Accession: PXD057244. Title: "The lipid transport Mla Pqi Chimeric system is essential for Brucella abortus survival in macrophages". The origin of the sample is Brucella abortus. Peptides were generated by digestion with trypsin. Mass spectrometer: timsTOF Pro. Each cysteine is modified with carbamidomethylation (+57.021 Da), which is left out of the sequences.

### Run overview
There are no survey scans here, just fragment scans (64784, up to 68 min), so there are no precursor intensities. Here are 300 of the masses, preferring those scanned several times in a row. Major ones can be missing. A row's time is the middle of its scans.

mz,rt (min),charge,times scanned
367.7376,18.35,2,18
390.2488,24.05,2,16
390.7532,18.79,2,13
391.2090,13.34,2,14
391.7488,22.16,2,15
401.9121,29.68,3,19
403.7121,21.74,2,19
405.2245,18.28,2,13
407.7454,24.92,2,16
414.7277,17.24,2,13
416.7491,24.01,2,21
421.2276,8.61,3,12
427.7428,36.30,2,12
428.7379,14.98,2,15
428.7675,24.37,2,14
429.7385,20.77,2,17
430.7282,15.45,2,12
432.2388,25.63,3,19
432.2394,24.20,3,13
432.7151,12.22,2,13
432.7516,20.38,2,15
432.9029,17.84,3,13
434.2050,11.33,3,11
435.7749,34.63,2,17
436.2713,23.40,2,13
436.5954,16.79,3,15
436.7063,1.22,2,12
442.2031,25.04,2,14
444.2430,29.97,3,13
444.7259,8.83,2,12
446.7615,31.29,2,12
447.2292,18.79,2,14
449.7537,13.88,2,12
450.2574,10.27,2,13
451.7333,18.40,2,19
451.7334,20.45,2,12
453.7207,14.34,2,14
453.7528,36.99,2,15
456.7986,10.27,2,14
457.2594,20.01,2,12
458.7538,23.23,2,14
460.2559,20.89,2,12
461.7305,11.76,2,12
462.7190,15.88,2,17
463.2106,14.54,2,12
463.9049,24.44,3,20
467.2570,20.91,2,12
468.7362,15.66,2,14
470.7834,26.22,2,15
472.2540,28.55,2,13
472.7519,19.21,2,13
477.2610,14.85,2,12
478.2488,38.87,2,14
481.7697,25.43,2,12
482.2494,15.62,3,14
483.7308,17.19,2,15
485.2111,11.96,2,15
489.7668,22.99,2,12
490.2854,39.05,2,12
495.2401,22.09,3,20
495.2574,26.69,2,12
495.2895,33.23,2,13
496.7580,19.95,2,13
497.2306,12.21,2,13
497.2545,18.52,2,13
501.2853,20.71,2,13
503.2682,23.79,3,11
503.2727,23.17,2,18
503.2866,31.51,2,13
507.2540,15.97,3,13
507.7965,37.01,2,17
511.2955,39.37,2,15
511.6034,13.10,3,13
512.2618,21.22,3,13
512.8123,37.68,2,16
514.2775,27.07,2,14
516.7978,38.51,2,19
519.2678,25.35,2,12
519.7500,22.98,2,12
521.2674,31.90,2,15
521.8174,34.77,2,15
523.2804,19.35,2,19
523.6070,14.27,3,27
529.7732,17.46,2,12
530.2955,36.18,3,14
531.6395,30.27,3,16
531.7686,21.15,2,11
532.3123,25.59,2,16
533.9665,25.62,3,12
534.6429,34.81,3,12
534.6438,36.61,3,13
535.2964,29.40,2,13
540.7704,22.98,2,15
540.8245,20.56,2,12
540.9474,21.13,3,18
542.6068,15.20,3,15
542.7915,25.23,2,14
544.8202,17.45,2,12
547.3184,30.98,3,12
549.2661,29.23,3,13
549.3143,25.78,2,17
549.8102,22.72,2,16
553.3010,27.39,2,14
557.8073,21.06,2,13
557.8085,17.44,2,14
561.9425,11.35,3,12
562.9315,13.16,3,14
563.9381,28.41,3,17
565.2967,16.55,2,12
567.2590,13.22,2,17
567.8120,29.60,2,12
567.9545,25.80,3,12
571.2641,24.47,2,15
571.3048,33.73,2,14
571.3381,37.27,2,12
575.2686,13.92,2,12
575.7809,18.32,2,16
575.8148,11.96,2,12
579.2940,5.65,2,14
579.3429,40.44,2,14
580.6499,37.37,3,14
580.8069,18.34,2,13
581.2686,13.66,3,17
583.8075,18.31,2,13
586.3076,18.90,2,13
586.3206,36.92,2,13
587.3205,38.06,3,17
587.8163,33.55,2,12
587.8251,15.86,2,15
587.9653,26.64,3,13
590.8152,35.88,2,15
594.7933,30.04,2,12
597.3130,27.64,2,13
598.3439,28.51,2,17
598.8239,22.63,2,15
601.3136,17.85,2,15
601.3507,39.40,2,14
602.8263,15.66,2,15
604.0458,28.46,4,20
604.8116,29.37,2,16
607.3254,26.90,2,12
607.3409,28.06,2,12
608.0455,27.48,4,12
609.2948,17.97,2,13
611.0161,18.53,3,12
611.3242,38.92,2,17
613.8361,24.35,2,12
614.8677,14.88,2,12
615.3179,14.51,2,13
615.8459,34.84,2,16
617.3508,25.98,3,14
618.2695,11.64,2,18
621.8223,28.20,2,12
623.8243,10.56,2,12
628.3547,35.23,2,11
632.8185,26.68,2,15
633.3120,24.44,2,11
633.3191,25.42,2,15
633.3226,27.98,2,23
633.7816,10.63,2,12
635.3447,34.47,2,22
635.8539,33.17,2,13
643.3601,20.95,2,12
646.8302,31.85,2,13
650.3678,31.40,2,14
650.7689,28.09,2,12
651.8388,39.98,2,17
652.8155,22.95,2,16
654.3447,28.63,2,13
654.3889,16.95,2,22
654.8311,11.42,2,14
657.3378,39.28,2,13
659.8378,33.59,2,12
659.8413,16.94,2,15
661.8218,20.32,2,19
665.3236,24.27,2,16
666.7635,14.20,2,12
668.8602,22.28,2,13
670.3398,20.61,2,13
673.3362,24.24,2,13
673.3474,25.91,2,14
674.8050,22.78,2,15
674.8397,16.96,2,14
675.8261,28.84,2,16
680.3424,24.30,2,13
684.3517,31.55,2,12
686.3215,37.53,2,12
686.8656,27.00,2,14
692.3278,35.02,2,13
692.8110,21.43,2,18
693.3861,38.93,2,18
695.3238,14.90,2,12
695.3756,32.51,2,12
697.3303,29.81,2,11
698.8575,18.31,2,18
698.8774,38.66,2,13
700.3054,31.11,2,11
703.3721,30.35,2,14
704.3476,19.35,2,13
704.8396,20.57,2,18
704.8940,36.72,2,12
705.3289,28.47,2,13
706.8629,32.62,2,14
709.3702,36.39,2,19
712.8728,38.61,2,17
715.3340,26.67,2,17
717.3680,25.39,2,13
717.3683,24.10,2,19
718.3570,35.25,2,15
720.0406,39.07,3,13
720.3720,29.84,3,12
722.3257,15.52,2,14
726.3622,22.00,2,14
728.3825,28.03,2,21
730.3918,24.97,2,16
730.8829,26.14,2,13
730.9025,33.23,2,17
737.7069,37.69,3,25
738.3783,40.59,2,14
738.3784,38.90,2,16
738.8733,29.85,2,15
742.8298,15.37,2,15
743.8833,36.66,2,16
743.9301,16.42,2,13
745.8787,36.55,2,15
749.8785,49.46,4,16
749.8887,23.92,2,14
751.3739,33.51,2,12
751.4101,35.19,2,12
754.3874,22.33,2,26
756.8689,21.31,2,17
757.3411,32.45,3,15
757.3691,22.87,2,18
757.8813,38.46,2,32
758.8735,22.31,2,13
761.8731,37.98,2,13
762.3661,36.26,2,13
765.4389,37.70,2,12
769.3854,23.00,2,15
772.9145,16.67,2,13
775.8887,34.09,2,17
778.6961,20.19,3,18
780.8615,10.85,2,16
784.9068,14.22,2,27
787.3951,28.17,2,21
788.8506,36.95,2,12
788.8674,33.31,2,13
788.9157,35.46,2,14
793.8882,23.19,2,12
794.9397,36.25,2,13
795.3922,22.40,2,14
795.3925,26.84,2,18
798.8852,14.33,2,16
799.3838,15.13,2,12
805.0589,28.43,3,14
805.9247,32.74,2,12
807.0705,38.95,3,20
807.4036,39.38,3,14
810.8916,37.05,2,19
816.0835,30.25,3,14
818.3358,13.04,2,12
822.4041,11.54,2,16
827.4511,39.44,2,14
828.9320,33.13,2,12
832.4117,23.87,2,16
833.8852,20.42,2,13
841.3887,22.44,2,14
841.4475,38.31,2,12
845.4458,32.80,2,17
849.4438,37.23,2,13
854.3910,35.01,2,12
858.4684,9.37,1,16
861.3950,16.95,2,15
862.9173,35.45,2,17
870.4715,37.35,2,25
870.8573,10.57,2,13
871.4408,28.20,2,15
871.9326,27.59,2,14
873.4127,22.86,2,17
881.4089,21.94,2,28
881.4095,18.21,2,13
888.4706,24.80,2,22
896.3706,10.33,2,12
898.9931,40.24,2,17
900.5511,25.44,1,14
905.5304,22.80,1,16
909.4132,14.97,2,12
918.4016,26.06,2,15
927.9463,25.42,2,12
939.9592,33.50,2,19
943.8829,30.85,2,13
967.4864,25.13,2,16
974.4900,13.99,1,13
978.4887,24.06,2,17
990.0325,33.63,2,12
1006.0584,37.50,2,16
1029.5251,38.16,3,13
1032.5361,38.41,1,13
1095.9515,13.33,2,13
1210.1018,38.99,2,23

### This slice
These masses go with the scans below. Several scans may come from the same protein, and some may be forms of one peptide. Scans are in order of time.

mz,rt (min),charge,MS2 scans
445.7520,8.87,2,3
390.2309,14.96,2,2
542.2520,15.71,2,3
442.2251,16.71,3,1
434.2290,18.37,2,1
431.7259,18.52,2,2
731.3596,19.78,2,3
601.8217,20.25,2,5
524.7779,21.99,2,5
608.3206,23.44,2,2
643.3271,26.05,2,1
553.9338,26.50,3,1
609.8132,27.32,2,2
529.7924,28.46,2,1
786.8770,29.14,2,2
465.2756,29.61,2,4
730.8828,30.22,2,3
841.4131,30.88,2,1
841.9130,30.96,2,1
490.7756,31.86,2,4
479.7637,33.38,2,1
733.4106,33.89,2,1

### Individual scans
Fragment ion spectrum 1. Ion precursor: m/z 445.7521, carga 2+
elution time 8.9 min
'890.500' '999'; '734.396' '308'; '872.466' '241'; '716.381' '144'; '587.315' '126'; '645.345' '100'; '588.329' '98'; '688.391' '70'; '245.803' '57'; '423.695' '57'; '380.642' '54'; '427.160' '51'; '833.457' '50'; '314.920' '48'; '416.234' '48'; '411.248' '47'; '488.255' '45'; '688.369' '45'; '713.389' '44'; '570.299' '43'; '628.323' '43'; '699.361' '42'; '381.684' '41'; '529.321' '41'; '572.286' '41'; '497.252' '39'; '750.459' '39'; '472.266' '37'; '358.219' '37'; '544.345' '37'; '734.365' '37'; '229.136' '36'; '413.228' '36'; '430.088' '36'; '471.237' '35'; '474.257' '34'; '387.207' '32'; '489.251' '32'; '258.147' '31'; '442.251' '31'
Best candidate: RFVGQGAR
How sure: 99%
What each peak is: 442.251 [b4-H2O] | 471.237 [y5-NH3] | 488.255 [y5] | 570.299 [y6-NH3] | 587.315 [y6] | 588.329 [b5] | 628.323 [b6-NH3] | 645.345 [b6] | 688.391 [a7] | 699.361 [b7-NH3] | 716.381 [b7] | 734.396 [y7]

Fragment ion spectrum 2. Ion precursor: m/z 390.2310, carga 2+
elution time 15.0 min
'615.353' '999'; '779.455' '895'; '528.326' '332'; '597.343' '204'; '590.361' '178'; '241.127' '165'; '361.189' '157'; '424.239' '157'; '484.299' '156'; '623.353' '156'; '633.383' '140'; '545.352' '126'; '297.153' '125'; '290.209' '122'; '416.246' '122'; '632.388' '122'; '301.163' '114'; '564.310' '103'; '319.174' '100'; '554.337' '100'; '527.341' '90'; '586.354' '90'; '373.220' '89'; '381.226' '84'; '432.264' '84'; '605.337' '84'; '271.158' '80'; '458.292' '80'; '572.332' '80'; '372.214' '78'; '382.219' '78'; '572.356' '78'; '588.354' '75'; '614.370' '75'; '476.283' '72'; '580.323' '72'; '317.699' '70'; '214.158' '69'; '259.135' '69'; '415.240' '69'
Best candidate: no peptide assigned

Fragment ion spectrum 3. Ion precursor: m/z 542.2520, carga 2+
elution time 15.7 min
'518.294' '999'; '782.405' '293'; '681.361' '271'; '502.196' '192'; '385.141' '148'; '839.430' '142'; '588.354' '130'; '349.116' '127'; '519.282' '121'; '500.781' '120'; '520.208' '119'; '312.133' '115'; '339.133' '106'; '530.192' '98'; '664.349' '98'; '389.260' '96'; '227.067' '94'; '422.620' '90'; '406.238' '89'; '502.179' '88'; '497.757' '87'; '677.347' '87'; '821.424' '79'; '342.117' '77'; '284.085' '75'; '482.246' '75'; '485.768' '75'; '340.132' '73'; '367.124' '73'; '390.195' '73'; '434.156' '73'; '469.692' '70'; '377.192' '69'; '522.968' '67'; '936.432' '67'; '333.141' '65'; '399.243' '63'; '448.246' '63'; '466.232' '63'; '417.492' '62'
Best candidate: unassigned

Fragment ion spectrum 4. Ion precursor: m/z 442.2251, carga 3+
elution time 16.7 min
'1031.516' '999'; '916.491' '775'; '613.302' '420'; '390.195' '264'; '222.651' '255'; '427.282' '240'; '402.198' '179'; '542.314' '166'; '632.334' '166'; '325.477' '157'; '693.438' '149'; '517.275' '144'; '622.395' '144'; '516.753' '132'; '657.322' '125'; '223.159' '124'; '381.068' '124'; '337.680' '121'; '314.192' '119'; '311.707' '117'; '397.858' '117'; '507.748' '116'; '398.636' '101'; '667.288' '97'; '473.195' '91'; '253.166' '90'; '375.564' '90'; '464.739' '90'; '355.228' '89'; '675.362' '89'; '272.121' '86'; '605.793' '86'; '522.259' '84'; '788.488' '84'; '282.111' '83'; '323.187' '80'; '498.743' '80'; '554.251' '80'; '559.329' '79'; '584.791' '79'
Best candidate: VGHDLEDDIRR
How sure: 99%
What each peak is: 222.651 [y3^2+] | 314.192 [y2-NH3] | 337.680 [y5^2+] | 390.195 [y9^3+] | 402.198 [y6^2+] | 427.282 [y3-NH3] | 507.748 [y8-NH3^2+] | 522.259 [b5] | 542.314 [y4-NH3] | 559.329 [y4] | 584.791 [y9^2+] | 613.302 [y10^2+] | 657.322 [y5-NH3] | 916.491 [y7] | 1031.516 [y8]

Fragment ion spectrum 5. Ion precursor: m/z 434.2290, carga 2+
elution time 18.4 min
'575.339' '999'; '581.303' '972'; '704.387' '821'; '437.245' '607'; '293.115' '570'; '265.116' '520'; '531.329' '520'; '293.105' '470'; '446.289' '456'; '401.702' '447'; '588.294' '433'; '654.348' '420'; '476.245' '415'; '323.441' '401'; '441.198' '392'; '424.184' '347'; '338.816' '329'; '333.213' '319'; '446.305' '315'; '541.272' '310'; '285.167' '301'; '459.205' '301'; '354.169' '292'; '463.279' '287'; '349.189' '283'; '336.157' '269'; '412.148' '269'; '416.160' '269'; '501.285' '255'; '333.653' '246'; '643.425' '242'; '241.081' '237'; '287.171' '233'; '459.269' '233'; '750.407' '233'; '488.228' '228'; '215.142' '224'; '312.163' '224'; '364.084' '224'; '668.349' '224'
Best candidate: YEELSVK
How sure: 99%
What each peak is: 215.142 [y4-NH3^2+] | 265.116 [a2] | 293.115 [b2] | 333.213 [y3] | 446.305 [y4] | 575.339 [y5] | 704.387 [y6]

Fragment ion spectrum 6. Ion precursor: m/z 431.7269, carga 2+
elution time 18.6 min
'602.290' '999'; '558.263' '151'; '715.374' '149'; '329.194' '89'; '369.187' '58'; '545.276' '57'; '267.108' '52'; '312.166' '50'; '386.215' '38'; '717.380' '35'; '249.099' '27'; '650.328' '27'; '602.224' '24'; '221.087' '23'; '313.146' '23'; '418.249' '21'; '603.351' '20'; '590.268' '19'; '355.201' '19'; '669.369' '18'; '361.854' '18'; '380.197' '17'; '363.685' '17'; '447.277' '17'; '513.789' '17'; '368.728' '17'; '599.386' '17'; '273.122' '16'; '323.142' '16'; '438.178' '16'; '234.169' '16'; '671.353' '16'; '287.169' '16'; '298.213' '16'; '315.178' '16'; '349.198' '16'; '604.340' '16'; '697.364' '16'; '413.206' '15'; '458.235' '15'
Best candidate: FLGDTPGR
How sure: 99%
What each peak is: 312.166 [y3-NH3] | 329.194 [y3] | 545.276 [y5] | 602.290 [y6] | 697.364 [y7-H2O] | 715.374 [y7]

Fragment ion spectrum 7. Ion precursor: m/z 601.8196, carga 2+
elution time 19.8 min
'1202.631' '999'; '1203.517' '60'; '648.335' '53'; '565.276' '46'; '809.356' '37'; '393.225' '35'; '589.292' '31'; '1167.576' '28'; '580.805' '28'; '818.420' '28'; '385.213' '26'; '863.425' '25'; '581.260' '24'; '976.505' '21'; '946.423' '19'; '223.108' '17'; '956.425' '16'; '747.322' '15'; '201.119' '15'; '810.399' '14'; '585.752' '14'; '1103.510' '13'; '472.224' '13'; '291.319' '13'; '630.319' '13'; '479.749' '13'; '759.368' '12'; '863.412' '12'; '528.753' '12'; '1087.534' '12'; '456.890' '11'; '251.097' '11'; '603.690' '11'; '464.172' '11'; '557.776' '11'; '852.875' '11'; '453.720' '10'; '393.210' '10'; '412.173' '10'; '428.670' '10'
Best candidate: VERPGVGDFAR
How sure: 30%
Close rivals: something unlisted (prob. 70%)
What each peak is: 201.119 [a2] | 385.213 [b3] | 393.225 [y3] | 565.276 [y5] | 810.399 [b8] | 818.420 [y8] | 1202.631 [precursor]

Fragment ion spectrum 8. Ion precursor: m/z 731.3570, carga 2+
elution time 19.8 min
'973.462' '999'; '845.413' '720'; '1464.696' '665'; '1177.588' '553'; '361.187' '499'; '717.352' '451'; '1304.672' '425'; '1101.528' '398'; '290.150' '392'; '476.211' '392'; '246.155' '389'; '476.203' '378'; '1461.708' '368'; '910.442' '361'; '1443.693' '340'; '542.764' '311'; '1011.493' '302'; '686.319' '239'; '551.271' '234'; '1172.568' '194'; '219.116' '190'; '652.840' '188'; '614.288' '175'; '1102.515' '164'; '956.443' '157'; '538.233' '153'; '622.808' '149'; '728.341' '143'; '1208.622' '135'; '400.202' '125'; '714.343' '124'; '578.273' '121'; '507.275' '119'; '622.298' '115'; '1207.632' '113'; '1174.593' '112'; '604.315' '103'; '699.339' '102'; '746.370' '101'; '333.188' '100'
Best candidate: AFAAQQQQLDDAR
How sure: 99%
What each peak is: 219.116 [b2] | 246.155 [y2] | 290.150 [b3] | 361.187 [b4] | 476.211 [y4] | 542.764 [y9-NH3^2+] | 551.271 [y9^2+] | 578.273 [y10-NH3^2+] | 622.298 [y11^2+] | 699.339 [y6-H2O] | 717.352 [y6] | 728.341 [b7-NH3] | 845.413 [y7] | 956.443 [y8-NH3] | 973.462 [y8] | 1101.528 [b10] | 1172.568 [y10] | 1461.708 [precursor]

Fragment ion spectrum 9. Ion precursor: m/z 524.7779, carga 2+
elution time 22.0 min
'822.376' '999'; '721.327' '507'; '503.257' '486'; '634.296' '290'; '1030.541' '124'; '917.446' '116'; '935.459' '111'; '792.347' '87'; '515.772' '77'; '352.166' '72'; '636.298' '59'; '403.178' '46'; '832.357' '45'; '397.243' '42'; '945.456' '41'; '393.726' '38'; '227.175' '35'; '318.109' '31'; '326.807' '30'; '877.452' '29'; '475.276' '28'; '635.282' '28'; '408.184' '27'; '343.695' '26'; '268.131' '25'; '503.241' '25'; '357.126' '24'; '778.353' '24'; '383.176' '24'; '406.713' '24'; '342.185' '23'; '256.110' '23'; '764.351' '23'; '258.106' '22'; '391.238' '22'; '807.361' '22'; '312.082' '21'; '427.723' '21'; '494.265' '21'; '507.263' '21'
Best candidate: LLTSMGEAAR
How sure: 99%
What each peak is: 227.175 [b2] | 258.106 [int GEA] | 318.109 [int MGE] | 352.166 [y7-H2O^2+] | 397.243 [b4-H2O] | 403.178 [y8-NH3^2+] | 503.257 [y5] | 515.772 [precursor-H2O^2+] | 634.296 [y6] | 721.327 [y7] | 822.376 [y8] | 917.446 [y9-H2O] | 935.459 [y9]

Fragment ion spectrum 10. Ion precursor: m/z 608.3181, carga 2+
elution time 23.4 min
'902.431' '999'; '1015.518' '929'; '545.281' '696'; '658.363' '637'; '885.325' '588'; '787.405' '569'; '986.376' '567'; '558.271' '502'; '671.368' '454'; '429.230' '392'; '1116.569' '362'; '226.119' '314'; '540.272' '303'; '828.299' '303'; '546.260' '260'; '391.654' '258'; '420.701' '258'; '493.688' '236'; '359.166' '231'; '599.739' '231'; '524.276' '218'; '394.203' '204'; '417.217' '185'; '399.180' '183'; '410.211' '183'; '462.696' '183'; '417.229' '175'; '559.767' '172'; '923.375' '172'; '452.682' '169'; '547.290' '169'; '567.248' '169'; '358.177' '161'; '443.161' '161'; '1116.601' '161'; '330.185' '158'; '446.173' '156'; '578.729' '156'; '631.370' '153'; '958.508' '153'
Best candidate: VTLDEIQNQR
How sure: 99%
What each peak is: 394.203 [y6^2+] | 417.217 [y3] | 429.230 [b4] | 540.272 [b5-H2O] | 545.281 [y4] | 558.271 [b5] | 658.363 [y5] | 671.368 [b6] | 787.405 [y6] | 902.431 [y7] | 1015.518 [y8] | 1116.569 [y9]

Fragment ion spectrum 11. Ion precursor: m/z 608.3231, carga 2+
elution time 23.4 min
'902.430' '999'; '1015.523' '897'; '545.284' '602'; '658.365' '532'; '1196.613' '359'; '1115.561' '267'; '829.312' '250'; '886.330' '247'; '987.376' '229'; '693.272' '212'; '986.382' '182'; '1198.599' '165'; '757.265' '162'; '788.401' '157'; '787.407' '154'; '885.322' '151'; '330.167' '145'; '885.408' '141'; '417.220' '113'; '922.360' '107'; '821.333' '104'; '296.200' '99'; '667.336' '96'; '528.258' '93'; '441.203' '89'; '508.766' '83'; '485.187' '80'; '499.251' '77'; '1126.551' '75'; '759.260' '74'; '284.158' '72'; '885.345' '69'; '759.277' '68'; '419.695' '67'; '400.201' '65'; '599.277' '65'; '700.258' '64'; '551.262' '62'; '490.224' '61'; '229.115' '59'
Same precursor as scan 10 and at about the same time. The peaks in common include scan 10's y3, y4, y5, y6, y7 and y8.
Best candidate: VTLDEIQNQR
How sure: 99%
What each peak is: 296.200 [b3-H2O] | 330.167 [int TLD] | 400.201 [y3-NH3] | 417.220 [y3] | 499.251 [y8-H2O^2+] | 528.258 [y4-NH3] | 545.284 [y4] | 658.365 [y5] | 787.407 [y6] | 885.408 [y7-NH3] | 902.430 [y7] | 1015.523 [y8]

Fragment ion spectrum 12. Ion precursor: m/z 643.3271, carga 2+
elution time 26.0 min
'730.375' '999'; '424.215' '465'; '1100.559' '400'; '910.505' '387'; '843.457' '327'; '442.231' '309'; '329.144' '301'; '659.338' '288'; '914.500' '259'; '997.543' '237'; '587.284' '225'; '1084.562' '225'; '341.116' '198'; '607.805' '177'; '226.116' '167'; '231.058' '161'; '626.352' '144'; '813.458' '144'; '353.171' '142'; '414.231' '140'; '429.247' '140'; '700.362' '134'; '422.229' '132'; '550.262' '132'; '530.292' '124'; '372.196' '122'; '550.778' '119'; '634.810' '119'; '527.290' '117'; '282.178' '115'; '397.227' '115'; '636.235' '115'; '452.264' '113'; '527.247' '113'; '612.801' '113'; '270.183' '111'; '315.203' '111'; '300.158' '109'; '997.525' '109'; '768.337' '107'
Best candidate: none found

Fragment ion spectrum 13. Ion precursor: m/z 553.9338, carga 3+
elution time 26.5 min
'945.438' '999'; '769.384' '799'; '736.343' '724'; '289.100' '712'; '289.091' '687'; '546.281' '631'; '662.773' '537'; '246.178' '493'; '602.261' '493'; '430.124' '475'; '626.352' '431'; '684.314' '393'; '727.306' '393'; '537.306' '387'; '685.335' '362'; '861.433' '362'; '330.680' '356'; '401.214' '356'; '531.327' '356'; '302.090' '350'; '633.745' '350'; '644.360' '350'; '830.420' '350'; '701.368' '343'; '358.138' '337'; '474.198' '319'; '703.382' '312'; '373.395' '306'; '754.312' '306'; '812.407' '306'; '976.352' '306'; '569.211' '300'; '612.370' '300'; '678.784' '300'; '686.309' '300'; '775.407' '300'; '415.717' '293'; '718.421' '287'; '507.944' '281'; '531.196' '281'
Best candidate: LCQEAIDEGFNHVK
How sure: 90%
What each peak is: 246.178 [y2] | 415.717 [y7^2+] | 602.261 [b5] | 644.360 [y5] | 685.335 [y12-NH3^2+] | 701.368 [y6] | 812.407 [y7-H2O] | 830.420 [y7] | 945.438 [y8]

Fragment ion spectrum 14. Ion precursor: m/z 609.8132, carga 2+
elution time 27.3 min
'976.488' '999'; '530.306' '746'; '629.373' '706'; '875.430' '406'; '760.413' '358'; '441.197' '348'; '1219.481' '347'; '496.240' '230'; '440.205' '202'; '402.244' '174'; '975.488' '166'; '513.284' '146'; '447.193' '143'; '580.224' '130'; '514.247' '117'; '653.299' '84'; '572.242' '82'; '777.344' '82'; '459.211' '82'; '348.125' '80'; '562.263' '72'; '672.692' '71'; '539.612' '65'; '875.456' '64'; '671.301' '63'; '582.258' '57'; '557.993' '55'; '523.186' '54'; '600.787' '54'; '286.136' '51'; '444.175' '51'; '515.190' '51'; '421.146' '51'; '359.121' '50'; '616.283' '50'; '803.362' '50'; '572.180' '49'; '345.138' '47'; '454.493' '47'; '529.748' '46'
Best candidate: EITDMVQVQR
How sure: 99%
What each peak is: 348.125 [int TDM] | 402.244 [y3] | 441.197 [b4-H2O] | 447.193 [int TDMV] | 459.211 [b4] | 513.284 [y4-NH3] | 530.306 [y4] | 572.242 [b5-H2O] | 629.373 [y5] | 671.301 [b6-H2O] | 760.413 [y6] | 875.430 [y7] | 976.488 [y8]

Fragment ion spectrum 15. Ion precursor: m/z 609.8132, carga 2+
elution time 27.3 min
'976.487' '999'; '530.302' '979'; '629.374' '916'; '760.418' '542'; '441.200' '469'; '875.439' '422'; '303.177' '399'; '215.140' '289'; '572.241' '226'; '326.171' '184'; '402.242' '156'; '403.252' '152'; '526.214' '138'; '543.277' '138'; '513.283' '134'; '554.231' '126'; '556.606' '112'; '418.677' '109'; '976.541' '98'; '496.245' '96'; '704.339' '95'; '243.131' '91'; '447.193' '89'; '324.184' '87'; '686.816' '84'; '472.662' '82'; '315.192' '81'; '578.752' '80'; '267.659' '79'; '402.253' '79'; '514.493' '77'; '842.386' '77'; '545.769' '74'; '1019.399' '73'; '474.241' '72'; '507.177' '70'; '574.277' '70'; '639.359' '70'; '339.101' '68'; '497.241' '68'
Same precursor as scan 14 and at about the same time. Recurring here: that scan's y3, y4, y5, y6, y7 and y8.
Best candidate: EITDMVQVQR
How sure: 99%
What each peak is: 215.140 [a2] | 243.131 [b2] | 303.177 [y2] | 315.192 [y5^2+] | 326.171 [b3-H2O] | 402.242 [y3] | 441.200 [b4-H2O] | 447.193 [int TDMV] | 513.283 [y4-NH3] | 530.302 [y4] | 572.241 [b5-H2O] | 629.374 [y5] | 760.418 [y6] | 875.439 [y7] | 976.487 [y8]

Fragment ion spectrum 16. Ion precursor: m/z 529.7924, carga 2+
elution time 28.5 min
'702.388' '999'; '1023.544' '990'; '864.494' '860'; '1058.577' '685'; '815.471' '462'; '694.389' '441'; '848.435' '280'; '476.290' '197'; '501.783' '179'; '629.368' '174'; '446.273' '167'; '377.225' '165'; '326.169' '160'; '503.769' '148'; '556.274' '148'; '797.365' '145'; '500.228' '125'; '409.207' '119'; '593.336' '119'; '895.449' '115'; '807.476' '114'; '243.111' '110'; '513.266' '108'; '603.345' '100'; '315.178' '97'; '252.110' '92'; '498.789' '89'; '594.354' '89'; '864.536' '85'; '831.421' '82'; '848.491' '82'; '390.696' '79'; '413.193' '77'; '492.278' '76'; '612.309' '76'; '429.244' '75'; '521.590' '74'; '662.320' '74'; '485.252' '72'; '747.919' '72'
Best candidate: GHGLTFTIGR
How sure: 99%
What each peak is: 252.110 [b3] | 429.244 [y4-NH3] | 446.273 [y4] | 492.278 [y9-H2O^2+] | 593.336 [y5] | 694.389 [y6] | 807.476 [y7] | 864.494 [y8] | 1058.577 [precursor]
Probably mixed in: NQLPEVMVK (2+), giving 243.111 [b2] | 377.225 [y3] | 476.290 [y4] | 702.388 [y6] | 815.471 [y7]

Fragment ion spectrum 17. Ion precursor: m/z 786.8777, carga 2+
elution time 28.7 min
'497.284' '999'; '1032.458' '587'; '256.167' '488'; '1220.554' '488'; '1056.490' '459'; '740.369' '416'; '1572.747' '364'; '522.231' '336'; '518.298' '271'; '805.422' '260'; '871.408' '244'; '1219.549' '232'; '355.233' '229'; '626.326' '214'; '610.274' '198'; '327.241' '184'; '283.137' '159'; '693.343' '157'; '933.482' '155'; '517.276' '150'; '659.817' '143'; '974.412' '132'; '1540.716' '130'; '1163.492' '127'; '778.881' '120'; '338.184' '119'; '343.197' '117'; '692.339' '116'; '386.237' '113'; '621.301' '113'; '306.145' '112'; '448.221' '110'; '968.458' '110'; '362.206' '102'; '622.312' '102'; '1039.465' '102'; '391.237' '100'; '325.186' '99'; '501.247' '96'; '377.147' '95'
Best candidate: FASNGYQLAVCTNK
How sure: 90%
What each peak is: 306.145 [b3] | 362.206 [y3] | 522.231 [y4] | 621.301 [y5] | 692.339 [y6] | 805.422 [y7] | 933.482 [y8] | 1572.747 [precursor]
Probably mixed in: AALVYGQMNEPPGAR (2+), giving 256.167 [b3] | 355.233 [b4] | 497.284 [y5] | 518.298 [b5] | 626.326 [y6] | 740.369 [y7] | 871.408 [y8] | 1056.490 [y10] | 1219.549 [y11]

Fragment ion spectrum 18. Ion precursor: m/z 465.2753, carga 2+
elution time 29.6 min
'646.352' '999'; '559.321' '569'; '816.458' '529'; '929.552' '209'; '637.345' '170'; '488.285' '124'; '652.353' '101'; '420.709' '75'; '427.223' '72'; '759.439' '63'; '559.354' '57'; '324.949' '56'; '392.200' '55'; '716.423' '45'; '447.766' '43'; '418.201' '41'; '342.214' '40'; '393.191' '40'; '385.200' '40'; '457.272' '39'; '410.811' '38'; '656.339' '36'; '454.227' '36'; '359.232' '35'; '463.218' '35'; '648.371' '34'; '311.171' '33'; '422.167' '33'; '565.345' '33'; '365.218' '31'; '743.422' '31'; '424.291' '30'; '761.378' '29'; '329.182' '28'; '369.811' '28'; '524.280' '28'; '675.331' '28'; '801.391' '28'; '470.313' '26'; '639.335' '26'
Best candidate: LGLSAEALR
How sure: 99%
What each peak is: 329.182 [int GLSA] | 342.214 [y3-NH3] | 488.285 [y4] | 559.321 [y5] | 646.352 [y6] | 759.439 [y7] | 816.458 [y8]

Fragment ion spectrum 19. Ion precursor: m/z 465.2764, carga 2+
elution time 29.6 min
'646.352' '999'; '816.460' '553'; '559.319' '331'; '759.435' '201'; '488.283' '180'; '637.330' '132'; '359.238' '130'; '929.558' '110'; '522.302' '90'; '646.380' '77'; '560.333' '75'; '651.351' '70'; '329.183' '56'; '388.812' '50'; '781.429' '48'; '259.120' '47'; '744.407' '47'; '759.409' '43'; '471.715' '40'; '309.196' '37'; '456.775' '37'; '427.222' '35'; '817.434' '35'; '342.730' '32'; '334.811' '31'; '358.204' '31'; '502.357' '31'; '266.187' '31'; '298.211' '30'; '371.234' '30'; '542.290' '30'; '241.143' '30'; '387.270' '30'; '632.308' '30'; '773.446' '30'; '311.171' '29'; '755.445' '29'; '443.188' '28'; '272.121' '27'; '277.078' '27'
The same precursor as scan 18 and at about the same time. Shared peaks include that scan's y4, y5, y6, y7 and y8.
Best candidate: LGLSAEALR
How sure: 99%
What each peak is: 266.187 [b3-H2O] | 329.183 [int GLSA] | 359.238 [y3] | 371.234 [b4] | 488.283 [y4] | 542.290 [y5-NH3] | 559.319 [y5] | 646.352 [y6] | 755.445 [b8] | 759.435 [y7] | 816.460 [y8]

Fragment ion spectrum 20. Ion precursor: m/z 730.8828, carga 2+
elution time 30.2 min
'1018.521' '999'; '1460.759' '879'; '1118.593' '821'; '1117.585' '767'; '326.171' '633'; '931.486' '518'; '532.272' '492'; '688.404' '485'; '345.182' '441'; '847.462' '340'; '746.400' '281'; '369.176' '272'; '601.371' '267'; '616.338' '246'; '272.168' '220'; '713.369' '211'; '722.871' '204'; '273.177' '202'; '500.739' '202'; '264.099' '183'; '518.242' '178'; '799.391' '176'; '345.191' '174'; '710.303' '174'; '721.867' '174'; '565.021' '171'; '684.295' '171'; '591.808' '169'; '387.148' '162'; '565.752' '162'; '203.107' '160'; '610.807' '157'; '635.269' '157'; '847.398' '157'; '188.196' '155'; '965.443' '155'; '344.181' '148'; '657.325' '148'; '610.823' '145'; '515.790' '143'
Best candidate: ETIVSNESAEIIR
How sure: 90%
What each peak is: 326.171 [b3-H2O] | 344.181 [b3] | 601.371 [y5] | 688.404 [y6] | 721.867 [precursor-H2O^2+] | 931.486 [y8] | 1018.521 [y9] | 1117.585 [y10] | 1118.593 [y10 M+1] | 1460.759 [precursor]

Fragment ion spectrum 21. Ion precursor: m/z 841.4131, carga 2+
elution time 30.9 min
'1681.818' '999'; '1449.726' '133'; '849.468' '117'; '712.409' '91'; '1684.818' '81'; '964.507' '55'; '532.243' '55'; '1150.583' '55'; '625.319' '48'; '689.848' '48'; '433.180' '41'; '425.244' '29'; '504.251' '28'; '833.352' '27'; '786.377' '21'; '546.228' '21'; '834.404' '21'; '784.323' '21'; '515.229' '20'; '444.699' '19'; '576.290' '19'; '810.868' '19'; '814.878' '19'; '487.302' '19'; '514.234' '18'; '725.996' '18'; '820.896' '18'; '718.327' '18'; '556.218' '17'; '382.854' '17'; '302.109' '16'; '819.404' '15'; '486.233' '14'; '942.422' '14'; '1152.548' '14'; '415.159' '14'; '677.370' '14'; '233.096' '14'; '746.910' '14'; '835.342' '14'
Best candidate: TMAEVWDHPQLQAR
How sure: 99%
What each peak is: 233.096 [b2] | 415.159 [b4-H2O] | 425.244 [y7^2+] | 433.180 [b4] | 486.233 [int AEVW] | 487.302 [y4] | 504.251 [a5] | 514.234 [b5-H2O] | 532.243 [b5] | 625.319 [y10^2+] | 689.848 [y11^2+] | 712.409 [y6] | 718.327 [b6] | 833.352 [b7] | 849.468 [y7] | 964.507 [y8] | 1150.583 [y9] | 1449.726 [y12] | 1681.818 [precursor]

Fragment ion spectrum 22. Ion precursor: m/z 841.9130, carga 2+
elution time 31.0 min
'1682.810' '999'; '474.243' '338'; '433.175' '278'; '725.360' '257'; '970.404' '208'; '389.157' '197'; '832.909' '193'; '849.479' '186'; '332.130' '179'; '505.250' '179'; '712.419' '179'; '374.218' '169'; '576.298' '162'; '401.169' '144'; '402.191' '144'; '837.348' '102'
Best candidate: TMAEVWDHPQLQAR at M+1
How sure: 90%
What each peak is: 332.130 [int MAE] | 374.218 [y3] | 433.175 [b4] | 474.243 [y8-NH3^2+] | 712.419 [y6] | 725.360 [y12^2+] | 832.909 [precursor-NH3^2+] | 849.479 [y7] | 970.404 [b8]

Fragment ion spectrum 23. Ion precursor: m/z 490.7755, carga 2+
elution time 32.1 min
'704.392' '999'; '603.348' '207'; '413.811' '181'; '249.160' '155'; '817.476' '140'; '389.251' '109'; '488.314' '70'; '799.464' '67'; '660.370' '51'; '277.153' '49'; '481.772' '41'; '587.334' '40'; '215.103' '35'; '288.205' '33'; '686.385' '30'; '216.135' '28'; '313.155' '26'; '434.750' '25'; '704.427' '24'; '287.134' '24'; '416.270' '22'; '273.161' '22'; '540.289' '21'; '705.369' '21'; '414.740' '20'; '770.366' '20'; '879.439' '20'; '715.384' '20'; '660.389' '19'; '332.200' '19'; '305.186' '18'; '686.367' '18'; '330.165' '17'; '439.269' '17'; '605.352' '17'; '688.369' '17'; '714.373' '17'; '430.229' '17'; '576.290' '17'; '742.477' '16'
Best candidate: YLTDVLTR
How sure: 99%
What each peak is: 215.103 [int DV] | 249.160 [a2] | 277.153 [b2] | 330.165 [int LTD] | 389.251 [y3] | 481.772 [precursor-H2O^2+] | 488.314 [y4] | 603.348 [y5] | 686.385 [y6-H2O] | 704.392 [y6] | 705.369 [b6] | 799.464 [y7-H2O] | 817.476 [y7]

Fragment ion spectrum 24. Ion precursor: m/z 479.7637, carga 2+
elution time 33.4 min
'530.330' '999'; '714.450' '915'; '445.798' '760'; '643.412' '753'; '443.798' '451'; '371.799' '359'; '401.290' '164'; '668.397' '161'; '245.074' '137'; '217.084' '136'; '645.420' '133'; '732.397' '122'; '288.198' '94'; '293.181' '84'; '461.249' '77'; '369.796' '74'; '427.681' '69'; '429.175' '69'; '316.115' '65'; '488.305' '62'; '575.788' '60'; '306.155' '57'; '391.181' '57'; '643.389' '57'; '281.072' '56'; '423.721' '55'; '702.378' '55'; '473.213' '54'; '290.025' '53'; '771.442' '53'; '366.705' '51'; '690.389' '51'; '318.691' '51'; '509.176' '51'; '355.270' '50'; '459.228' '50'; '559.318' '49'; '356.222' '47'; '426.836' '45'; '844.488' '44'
Best candidate: DEAIEILR
How sure: 99%
What each peak is: 217.084 [a2] | 245.074 [b2] | 288.198 [y2] | 316.115 [b3] | 401.290 [y3] | 530.330 [y4] | 643.412 [y5] | 714.450 [y6]

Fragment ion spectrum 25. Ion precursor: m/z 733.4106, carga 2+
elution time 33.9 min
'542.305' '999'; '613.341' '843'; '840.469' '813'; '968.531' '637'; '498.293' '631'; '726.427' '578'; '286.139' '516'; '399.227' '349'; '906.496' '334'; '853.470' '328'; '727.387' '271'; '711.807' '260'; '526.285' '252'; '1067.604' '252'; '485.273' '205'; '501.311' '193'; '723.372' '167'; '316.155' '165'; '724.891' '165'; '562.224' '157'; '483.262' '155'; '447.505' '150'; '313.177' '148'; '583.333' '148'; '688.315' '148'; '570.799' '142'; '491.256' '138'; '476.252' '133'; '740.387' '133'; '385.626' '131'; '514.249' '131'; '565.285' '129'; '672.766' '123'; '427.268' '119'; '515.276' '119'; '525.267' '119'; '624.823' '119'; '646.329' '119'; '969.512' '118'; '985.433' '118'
Best candidate: ADVLVQNLAPGAAAR
How sure: 99%
What each peak is: 286.139 [b3] | 399.227 [b4] | 476.252 [y10-NH3^2+] | 498.293 [b5] | 542.305 [y6] | 613.341 [y7] | 723.372 [b7-NH3] | 724.891 [precursor-NH3^2+] | 726.427 [y8] | 740.387 [b7] | 840.469 [y9] | 853.470 [b8] | 906.496 [b9-H2O] | 968.531 [y10] | 1067.604 [y11]

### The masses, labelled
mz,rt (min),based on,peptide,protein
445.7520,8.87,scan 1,RFVGQGAR,cbbZ
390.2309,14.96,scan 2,no label,-
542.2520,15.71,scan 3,no label,-
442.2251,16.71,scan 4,VGHDLEDDIRR,L-fuconate dehydratase (Q57FD7)
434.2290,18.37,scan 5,YEELSVK,cbbZ
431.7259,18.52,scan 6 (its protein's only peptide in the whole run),FLGDTPGR,DUF6460 domain-containing protein (Q57F50) (rests on one peptide)
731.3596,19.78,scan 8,AFAAQQQQLDDAR,cbbZ
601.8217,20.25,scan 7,VERPGVGDFAR (only a guess),"CAIB/BAIF family protein (Q579S9), if the peptide is right"
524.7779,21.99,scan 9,LLTSMGEAAR,cbbZ
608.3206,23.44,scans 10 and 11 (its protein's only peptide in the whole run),VTLDEIQNQR,Hypothetical acid-shock protein (F8WJV3) (rests on one peptide)
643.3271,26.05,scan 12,no label,-
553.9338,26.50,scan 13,LCQEAIDEGFNHVK,L-fuconate dehydratase (Q57FD7)
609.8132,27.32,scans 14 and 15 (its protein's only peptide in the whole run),EITDMVQVQR,DUF922 domain-containing protein (Q57A70) (rests on one peptide)
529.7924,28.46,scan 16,GHGLTFTIGR,L-fuconate dehydratase (Q57FD7)
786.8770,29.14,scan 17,FASNGYQLAVCTNK,cbbZ
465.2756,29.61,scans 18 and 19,LGLSAEALR,CAIB/BAIF family protein (Q579S9)
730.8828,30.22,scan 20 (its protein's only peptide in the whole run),ETIVSNESAEIIR,Glutathione S-transferase domain protein (Q57BV7) (rests on one peptide)
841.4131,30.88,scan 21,TMAEVWDHPQLQAR,CAIB/BAIF family protein (Q579S9)
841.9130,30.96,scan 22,TMAEVWDHPQLQAR at M+1,CAIB/BAIF family protein (Q579S9)
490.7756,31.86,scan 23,YLTDVLTR,L-fuconate dehydratase (Q57FD7)
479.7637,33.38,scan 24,DEAIEILR,L-fuconate dehydratase (Q57FD7)
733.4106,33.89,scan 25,ADVLVQNLAPGAAAR,CAIB/BAIF family protein (Q579S9)

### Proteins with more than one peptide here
- Scans 1, 5, 8, 9 and 17: 5 peptides of Phosphoglycolate phosphatase (cbbZ, Q57DC1). These scans cover residues 48-55, 61-73 and 106-136 of its 234 residues.
- Scans 4, 13, 16, 23 and 24: 5 peptides of L-fuconate dehydratase (BruAb1_0240, Q57FD7). These scans cover residues 48-57, 151-166, 204-217 and 220-230 of its 425 residues.
- Scans 18, 19, 21, 22 and 25: 3 peptides of CAIB/BAIF family protein (BruAb2_0161, Q579S9). These scans cover residues 101-124 and 330-343 of its 405 residues. Scan 7 may belong here too.